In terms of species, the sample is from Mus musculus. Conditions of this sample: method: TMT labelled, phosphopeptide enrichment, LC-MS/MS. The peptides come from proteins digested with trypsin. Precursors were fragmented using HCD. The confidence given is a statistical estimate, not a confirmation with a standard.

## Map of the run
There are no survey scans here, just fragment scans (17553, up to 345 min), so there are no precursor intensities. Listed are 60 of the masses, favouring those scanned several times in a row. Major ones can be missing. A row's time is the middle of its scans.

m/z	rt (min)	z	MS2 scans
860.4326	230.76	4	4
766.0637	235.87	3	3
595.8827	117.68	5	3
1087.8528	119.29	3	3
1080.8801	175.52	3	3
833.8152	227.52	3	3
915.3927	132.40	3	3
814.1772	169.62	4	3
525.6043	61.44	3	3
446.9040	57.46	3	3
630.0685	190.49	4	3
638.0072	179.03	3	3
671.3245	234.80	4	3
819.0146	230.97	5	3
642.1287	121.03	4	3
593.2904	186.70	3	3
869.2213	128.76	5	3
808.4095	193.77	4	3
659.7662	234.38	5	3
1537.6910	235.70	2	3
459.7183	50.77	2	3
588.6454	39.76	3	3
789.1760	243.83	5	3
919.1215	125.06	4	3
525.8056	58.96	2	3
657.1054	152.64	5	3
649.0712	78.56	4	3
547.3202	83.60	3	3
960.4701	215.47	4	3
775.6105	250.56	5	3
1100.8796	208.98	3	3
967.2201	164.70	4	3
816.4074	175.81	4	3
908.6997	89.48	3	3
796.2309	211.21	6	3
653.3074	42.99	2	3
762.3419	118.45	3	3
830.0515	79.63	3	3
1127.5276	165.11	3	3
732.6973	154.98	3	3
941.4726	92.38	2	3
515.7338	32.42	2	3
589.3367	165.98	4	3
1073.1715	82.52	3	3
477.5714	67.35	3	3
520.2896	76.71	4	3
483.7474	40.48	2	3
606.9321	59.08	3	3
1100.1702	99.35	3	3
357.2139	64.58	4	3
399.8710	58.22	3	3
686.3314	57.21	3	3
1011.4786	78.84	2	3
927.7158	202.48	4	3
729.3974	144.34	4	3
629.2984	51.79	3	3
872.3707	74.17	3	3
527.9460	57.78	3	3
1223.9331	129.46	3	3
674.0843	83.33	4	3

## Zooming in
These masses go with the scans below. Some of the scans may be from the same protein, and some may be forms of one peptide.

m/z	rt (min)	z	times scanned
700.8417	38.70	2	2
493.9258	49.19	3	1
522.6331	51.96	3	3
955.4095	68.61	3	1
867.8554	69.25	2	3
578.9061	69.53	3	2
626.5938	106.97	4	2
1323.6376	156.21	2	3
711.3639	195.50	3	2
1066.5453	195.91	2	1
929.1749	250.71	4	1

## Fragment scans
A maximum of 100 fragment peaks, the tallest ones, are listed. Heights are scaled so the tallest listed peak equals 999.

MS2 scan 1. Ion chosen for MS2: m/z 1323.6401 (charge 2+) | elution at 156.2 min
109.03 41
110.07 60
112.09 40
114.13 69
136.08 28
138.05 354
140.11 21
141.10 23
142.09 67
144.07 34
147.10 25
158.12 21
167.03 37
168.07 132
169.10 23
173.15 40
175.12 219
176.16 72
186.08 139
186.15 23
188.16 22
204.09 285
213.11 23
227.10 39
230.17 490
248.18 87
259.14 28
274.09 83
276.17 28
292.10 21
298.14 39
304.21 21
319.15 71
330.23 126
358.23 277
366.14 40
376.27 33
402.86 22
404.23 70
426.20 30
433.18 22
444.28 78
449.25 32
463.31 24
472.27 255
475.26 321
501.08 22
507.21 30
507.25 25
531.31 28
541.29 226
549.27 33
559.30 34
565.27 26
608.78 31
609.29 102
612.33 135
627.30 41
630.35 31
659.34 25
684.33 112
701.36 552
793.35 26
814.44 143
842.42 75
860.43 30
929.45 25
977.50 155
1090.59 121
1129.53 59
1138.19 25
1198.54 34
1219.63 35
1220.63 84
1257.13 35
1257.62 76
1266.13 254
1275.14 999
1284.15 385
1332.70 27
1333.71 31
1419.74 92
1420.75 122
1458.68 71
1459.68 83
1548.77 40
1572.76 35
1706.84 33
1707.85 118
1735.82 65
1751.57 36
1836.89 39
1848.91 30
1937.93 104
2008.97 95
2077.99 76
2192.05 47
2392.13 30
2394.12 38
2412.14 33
Peak assignments:
112.09 → immonium R-NH3
136.08 → immonium Y
175.12 → y1
230.17 → intact tag
259.14 → y2-NH3
276.17 → y2
298.14 → internal PEA
330.23 → a1
358.23 → b1
404.23 → y3
426.20 → internal PEAQ
444.28 → a2
472.27 → b2
475.26 → y4
531.31 → a3
541.29 → b3-H2O
559.30 → b3
612.33 → b4-H2O
630.35 → b4
684.33 → y6-NH3
701.36 → y6
814.44 → y7
842.42 → b6-H2O
860.43 → b6
929.45 → b7-H3PO4
977.50 → y8
1090.59 → y9
1129.53 → b9-H3PO4
1219.63 → y10
1419.74 → y12
1420.75 → y12 M+1
1458.68 → b12-H3PO4
1459.68 → b12-H3PO4 M+1
Top hit: [TMT6plex]-QNSATES[Phospho]AESIEIYIPEAQTR (confidence 60%) / [TMT6plex]-QNSAT[Phospho]ESAESIEIYIPEAQTR (confidence 25%) / [TMT6plex]-QNS[Phospho]ATESAESIEIYIPEAQTR (confidence 10%)
The doubt is over which residue is modified.
Protein: Disks large-associated protein 1 (Dlgap1, Q9D415)

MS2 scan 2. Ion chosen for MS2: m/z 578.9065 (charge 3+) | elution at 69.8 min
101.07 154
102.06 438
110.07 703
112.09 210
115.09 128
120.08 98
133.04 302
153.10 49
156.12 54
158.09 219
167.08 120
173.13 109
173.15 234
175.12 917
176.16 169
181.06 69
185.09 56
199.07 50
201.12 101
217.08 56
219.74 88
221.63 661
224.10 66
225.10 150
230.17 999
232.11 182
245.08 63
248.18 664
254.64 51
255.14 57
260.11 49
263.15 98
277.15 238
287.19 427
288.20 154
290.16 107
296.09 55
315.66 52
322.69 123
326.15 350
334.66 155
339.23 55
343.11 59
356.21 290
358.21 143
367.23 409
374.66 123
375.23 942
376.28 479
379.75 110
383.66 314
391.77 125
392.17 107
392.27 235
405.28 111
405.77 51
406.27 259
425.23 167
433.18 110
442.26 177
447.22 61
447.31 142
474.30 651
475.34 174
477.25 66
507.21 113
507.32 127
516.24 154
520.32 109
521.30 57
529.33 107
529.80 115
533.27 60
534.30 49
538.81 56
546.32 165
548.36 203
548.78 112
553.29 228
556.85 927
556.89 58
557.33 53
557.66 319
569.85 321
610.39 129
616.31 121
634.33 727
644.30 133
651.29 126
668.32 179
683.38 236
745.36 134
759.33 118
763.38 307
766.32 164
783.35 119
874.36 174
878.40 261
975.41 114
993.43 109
Peak assignments:
101.07 → immonium Q
102.06 → immonium E
112.09 → immonium R-NH3
133.04 → immonium C(cam)
158.09 → y1-NH3
175.12 → y1
230.17 → intact tag
287.19 → b1
288.20 → y2
358.21 → y3-NH3
375.23 → y3
447.22 → b2
474.30 → y4
516.24 → b3-H3PO4
634.33 → y5
644.30 → b4-H3PO4
745.36 → y6-H2O
759.33 → b5-H3PO4
763.38 → y6
874.36 → b6-H3PO4
878.40 → y7
993.43 → y8
Top hit: [TMT6plex]-GC[Carbamidomethyl]S[Phospho]QDDEC[Carbamidomethyl]VSLR (confidence 99%)
Protein: Disks large-associated protein 1 (Dlgap1, Q9D415)

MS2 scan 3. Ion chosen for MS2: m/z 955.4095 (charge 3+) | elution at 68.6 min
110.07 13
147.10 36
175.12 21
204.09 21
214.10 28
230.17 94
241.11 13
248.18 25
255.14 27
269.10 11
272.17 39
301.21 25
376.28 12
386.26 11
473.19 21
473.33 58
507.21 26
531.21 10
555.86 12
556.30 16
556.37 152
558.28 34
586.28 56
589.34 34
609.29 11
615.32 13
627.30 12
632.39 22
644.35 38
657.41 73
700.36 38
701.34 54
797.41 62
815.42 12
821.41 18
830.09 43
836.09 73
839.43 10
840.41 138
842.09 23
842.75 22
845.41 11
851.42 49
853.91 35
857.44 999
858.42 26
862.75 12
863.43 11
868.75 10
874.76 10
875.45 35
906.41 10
Peak assignments:
230.17 → intact tag
272.17 → y3-NH3^2
301.21 → b1
376.28 → y1
473.33 → y2
556.30 → b4-CH4SO
556.37 → y6^2
657.41 → y4
Top hit: [TMT6plex]-AM[Oxidation]GDEDS[Phospho]GDS[Phospho]DTS[Phospho]PK[TMT6plex]PSPK[TMT6plex] (confidence 35%) / [TMT6plex]-AM[Oxidation]GDEDS[Phospho]GDSDT[Phospho]S[Phospho]PK[TMT6plex]PSPK[TMT6plex] (confidence 15%) / [TMT6plex]-AM[Oxidation]GDEDSGDS[Phospho]DT[Phospho]S[Phospho]PK[TMT6plex]PSPK[TMT6plex] (confidence 10%) / something unlisted (confidence 40%)
The doubt is over which residue is modified.
Protein: Disks large-associated protein 1 (Dlgap1, Q9D415), if the peptide is right

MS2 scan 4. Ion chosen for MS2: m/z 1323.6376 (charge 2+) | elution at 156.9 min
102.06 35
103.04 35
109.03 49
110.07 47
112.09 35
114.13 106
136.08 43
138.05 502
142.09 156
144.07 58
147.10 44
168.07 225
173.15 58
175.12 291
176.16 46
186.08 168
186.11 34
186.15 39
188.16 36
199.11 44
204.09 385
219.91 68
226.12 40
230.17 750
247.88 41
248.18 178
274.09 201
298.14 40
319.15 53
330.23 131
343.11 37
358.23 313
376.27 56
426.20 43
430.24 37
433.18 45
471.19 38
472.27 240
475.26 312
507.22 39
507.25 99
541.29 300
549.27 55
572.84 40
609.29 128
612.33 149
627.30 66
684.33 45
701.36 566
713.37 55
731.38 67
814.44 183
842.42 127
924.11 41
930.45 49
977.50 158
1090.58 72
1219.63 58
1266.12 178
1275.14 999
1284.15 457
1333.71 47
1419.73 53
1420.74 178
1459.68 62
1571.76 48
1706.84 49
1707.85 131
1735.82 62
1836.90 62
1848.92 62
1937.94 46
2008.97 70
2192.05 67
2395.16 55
Peak assignments:
102.06 → immonium E
112.09 → immonium R-NH3
136.08 → immonium Y
175.12 → y1
230.17 → intact tag
298.14 → internal PEA
330.23 → a1
358.23 → b1
426.20 → internal PEAQ
472.27 → b2
475.26 → y4
541.29 → b3-H3PO4
612.33 → b4-H3PO4
684.33 → y6-NH3
701.36 → y6
713.37 → b5-H3PO4
814.44 → y7
842.42 → b6-H3PO4
977.50 → y8
1090.58 → y9
1219.63 → y10
1419.73 → y12
1571.76 → b13-H3PO4
1706.84 → y15
Top hit: [TMT6plex]-QNS[Phospho]ATESAESIEIYIPEAQTR (confidence 85%) / [TMT6plex]-QNSATES[Phospho]AESIEIYIPEAQTR (confidence 10%) / [TMT6plex]-QNSAT[Phospho]ESAESIEIYIPEAQTR (confidence 5%)
The doubt is over which residue is modified.
Protein: Disks large-associated protein 1 (Dlgap1, Q9D415)

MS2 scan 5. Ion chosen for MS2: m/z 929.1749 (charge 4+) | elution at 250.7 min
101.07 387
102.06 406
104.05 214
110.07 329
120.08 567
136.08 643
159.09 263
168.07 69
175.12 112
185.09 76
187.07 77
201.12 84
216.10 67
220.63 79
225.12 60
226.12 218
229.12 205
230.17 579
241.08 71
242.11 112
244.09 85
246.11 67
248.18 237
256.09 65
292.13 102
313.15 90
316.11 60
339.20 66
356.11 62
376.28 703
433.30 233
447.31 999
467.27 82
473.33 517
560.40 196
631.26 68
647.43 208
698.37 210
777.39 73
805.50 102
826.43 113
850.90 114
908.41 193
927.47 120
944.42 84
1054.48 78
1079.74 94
Peak assignments: nothing assigned
Top hit: no reliable match

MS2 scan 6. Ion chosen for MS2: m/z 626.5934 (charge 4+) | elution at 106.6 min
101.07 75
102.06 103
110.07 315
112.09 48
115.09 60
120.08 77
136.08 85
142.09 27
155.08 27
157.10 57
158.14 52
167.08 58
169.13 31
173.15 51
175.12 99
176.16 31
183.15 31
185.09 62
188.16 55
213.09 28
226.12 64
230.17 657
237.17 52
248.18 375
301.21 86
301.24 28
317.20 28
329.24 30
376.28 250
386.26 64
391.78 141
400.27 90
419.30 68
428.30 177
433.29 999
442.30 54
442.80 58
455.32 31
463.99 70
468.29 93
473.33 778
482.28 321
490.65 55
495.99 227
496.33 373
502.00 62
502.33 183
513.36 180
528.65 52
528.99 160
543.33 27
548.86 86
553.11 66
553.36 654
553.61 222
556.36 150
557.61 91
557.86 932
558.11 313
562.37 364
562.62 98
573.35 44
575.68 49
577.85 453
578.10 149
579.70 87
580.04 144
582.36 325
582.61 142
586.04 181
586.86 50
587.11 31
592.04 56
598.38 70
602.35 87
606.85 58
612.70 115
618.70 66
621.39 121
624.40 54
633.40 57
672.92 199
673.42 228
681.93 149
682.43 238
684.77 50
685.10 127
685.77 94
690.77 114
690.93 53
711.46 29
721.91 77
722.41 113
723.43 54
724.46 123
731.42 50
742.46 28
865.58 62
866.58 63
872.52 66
Peak assignments: nothing assigned
Top hit: not identified

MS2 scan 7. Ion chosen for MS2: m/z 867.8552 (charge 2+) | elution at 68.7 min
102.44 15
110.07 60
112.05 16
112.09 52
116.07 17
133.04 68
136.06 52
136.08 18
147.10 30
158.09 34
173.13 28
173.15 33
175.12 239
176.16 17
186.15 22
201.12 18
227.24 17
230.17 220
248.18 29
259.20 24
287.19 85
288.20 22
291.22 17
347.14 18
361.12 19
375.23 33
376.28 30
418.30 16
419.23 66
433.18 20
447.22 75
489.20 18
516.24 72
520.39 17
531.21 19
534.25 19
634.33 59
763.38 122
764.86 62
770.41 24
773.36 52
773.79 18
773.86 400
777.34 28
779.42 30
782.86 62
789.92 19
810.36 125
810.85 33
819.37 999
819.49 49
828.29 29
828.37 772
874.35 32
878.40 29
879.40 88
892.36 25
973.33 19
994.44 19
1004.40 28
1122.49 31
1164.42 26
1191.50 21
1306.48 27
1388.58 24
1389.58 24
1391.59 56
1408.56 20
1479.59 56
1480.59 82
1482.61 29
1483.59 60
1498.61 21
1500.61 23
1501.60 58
Same neutral mass as scan 2, in a different charge state. Shared peaks include scan 2's b1, b2, y1, y2, y3, y5, y6 and y7.
Peak assignments:
112.09 → immonium R-NH3
133.04 → immonium C(cam)
158.09 → y1-NH3
175.12 → y1
230.17 → intact tag
259.20 → a1
287.19 → b1
288.20 → y2
375.23 → y3
419.23 → a2
447.22 → b2
516.24 → b3-H3PO4
634.33 → y5
763.38 → y6
878.40 → y7
Top hit: [TMT6plex]-GC[Carbamidomethyl]S[Phospho]QDDEC[Carbamidomethyl]VSLR (confidence 99%)
Protein: Disks large-associated protein 1 (Dlgap1, Q9D415)

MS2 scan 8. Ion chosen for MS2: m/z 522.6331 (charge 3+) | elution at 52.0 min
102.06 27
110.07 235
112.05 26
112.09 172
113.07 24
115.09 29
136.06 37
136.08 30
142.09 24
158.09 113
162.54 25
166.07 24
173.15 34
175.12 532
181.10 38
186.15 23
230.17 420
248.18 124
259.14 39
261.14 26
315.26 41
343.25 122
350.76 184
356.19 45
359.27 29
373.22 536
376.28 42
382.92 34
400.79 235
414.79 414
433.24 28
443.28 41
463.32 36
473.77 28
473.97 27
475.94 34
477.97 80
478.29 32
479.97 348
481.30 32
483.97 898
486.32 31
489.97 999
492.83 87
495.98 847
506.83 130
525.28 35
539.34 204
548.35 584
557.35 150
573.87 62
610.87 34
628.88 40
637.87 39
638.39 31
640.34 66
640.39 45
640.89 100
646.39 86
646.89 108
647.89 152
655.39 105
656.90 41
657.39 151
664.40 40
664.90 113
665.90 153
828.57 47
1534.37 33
Peak assignments:
112.09 → immonium R-NH3
158.09 → y1-NH3
175.12 → y1
230.17 → intact tag
259.14 → y2-NH3
315.26 → a1
343.25 → b1
350.76 → b2^2
356.19 → y3-NH3
373.22 → y3
414.79 → b3^2
463.32 → b4^2
489.97 → prec-H3PO4^3
506.83 → b5^2
548.35 → b6-H3PO4^2
640.34 → y6-H3PO4
828.57 → b3
Top hit: [TMT6plex]-LK[TMT6plex]QPST[Phospho]PTR (confidence 95%)
Protein: Dual specificity mitogen-activated protein kinase kinase 2 (Map2k2, Q63932)

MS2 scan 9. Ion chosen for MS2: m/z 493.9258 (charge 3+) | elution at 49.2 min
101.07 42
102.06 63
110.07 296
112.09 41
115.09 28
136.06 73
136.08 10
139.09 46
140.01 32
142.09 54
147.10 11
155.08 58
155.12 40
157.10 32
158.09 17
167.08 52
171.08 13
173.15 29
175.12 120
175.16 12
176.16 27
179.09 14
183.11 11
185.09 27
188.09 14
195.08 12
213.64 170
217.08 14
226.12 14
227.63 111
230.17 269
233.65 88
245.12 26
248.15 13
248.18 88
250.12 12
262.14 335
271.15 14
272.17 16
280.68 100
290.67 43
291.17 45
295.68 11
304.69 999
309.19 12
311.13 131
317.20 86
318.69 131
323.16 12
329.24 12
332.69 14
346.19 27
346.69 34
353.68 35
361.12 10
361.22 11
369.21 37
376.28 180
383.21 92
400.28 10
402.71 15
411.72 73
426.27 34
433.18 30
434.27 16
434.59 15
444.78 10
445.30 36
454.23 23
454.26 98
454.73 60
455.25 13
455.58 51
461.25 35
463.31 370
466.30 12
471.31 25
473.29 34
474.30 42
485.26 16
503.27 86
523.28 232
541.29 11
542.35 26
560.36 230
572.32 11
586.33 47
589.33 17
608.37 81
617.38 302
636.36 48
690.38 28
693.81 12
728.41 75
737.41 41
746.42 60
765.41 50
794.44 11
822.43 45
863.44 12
Peak assignments:
102.06 → immonium E
110.07 → immonium H
155.08 → internal GP
157.10 → internal PS-CO
167.08 → internal PS-H2O
185.09 → internal PS
227.63 → b2^2
230.17 → intact tag
262.14 → b3-H3PO4^2
272.17 → y3-NH3^2
280.68 → y3^2
309.19 → y4^2
311.13 → b3^2
317.20 → b1
318.69 → b4-H3PO4^2
376.28 → y1
383.21 → b5-H3PO4^2
411.72 → b6-H3PO4^2
426.27 → a2
445.30 → y2-H2O
454.26 → b2
463.31 → y2
523.28 → b3-H3PO4
542.35 → y3-H2O
560.36 → y3
617.38 → y4
636.36 → b4-H3PO4
728.41 → y5-H2O
746.42 → y5
765.41 → b5-H3PO4
822.43 → b6-H3PO4
Top hit: [TMT6plex]-SHS[Phospho]LEGPSK[TMT6plex] (confidence 99%)
Protein: Disks large-associated protein 1 (Dlgap1, Q9D415)

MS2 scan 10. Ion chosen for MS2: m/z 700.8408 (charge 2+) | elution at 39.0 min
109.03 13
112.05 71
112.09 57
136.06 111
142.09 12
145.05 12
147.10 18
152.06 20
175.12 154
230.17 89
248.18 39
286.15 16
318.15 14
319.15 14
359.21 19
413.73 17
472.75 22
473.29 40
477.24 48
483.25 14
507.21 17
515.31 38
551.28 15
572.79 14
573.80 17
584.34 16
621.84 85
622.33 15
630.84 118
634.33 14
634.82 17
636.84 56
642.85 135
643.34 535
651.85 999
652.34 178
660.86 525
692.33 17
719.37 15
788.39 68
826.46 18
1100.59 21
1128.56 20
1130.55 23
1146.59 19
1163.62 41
Peak assignments:
112.09 → immonium R-NH3
175.12 → y1
230.17 → intact tag
286.15 → y2-NH3
359.21 → b1
413.73 → b5-H3PO4^2
472.75 → y8-H3PO4^2
477.24 → y4
515.31 → b2
584.34 → b3-H3PO4
651.85 → prec-H3PO4^2
692.33 → prec-NH3^2
719.37 → y6
788.39 → y7-H3PO4
826.46 → b5-H3PO4
Top hit: [TMT6plex]-ERS[Phospho]LESSQR (confidence 99%)
Protein: Disks large-associated protein 1 (Dlgap1, Q9D415)

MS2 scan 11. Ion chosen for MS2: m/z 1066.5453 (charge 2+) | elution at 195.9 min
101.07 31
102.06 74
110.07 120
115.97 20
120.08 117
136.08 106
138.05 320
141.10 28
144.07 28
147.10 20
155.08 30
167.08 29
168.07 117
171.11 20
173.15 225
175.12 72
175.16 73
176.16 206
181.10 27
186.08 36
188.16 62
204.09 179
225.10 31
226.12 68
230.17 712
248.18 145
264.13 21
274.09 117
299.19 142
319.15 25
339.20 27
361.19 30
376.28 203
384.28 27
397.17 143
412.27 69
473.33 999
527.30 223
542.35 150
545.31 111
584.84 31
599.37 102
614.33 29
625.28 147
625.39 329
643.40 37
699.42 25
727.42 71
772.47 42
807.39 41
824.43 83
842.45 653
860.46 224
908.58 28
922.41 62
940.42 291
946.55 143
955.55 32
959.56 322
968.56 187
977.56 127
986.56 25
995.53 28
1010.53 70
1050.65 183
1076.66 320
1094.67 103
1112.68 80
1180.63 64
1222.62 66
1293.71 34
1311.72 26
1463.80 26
Peak assignments:
226.12 → internal PAG
230.17 → intact tag
339.20 → internal PAGL
376.28 → y1
397.17 → b1
412.27 → b2-H3PO4
473.33 → y2
527.30 → b3-H3PO4
542.35 → y3-H3PO4
614.33 → b4-H3PO4
625.28 → b3
643.40 → y4-H3PO4
727.42 → b5-H3PO4
807.39 → b5-H2O
842.45 → b6-H3PO4
922.41 → b6-H2O
940.42 → b6
1010.53 → b8-H3PO4
1094.67 → y9-H3PO4
1180.63 → b10-H3PO4
1293.71 → b11-H3PO4
Top hit: [TMT6plex]-S[Phospho]LDSLDPAGLLTS[Phospho]PK[TMT6plex] (confidence 98%)
Protein: Disks large-associated protein 1 (Dlgap1, Q9D415)

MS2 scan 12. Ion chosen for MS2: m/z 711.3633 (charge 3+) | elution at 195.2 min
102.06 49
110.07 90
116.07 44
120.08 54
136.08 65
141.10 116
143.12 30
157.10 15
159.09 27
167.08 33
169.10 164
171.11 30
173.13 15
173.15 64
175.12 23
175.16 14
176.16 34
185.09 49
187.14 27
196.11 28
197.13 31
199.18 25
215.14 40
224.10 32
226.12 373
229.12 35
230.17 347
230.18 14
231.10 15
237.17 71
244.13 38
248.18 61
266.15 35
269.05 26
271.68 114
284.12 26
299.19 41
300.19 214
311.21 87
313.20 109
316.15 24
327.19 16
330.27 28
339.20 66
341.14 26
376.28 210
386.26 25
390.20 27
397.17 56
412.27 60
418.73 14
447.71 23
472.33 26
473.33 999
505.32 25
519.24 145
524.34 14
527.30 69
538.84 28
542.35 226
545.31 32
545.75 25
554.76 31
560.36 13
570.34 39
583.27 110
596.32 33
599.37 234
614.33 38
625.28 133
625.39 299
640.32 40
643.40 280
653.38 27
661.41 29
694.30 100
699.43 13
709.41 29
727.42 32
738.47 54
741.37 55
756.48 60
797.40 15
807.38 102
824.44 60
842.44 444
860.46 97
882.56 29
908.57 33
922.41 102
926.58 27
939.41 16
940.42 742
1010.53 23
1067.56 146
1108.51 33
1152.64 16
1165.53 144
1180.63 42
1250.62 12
Same neutral mass as scan 11, at another charge. The peaks in common include scan 11's b1, b3, b6, y1 and y2.
Peak assignments:
141.10 → internal PA-CO
143.12 → internal GL-CO
169.10 → internal PA
171.11 → internal GL
187.14 → internal LT-CO
197.13 → internal LT-H2O
215.14 → internal LT
226.12 → internal PAG
229.12 → internal LD
230.17 → intact tag
237.17 → y2^2
269.05 → internal TS[Phospho]
271.68 → y3-H3PO4^2
284.12 → internal DPA
316.15 → internal LDS
339.20 → internal PAGL
341.14 → internal DPAG
376.28 → y1
397.17 → b1
412.27 → b2-H3PO4
418.73 → y5-H2O^2
473.33 → y2
527.30 → b3-H3PO4
542.35 → y3-H3PO4
614.33 → b4-H3PO4
625.28 → b3
640.32 → y3
643.40 → y4-H3PO4
694.30 → b4-H2O
727.42 → b5-H3PO4
741.37 → y4
756.48 → y5-H3PO4
807.38 → b5-H2O
842.44 → b6-H3PO4
922.41 → b6-H2O
926.58 → y7-H3PO4
940.42 → b6
1010.53 → b8-H3PO4
1067.56 → b9-H3PO4
1108.51 → b8
1165.53 → b9
1180.63 → b10-H3PO4
Top hit: [TMT6plex]-S[Phospho]LDSLDPAGLLTS[Phospho]PK[TMT6plex] (confidence 99%)
Protein: Disks large-associated protein 1 (Dlgap1, Q9D415)

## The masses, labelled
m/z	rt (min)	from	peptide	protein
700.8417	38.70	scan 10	[TMT6plex]-ERS[Phospho]LESSQR	Dlgap1
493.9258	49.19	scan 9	[TMT6plex]-SHS[Phospho]LEGPSK[TMT6plex]	Dlgap1
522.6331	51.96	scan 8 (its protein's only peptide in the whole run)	[TMT6plex]-LK[TMT6plex]QPST[Phospho]PTR	Map2k2 (rests on one peptide)
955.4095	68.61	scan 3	[TMT6plex]-AM[Oxidation]GDEDS[Phospho]GDS[Phospho]DTS[Phospho]PK[TMT6plex]PSPK[TMT6plex] (only a guess)	Dlgap1, if the peptide is right
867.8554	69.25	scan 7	[TMT6plex]-GC[Carbamidomethyl]S[Phospho]QDDEC[Carbamidomethyl]VSLR	Dlgap1
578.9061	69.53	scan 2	[TMT6plex]-GC[Carbamidomethyl]S[Phospho]QDDEC[Carbamidomethyl]VSLR	Dlgap1
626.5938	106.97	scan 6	no label	-
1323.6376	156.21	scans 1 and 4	[TMT6plex]-QNS[Phospho]ATESAESIEIYIPEAQTR (site uncertain)	Dlgap1
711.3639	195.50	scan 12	[TMT6plex]-S[Phospho]LDSLDPAGLLTS[Phospho]PK[TMT6plex]	Dlgap1
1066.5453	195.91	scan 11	[TMT6plex]-S[Phospho]LDSLDPAGLLTS[Phospho]PK[TMT6plex]	Dlgap1
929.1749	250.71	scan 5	no label	-

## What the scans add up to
- Scans 1, 2, 4, 7, 9, 10, 11 and 12: 5 peptides of Disks large-associated protein 1 (Dlgap1, Q9D415). These scans cover residues 152-160, 425-439, 507-518, 945-953 and 971-991 of its 992 residues. Scan 3 may belong here too.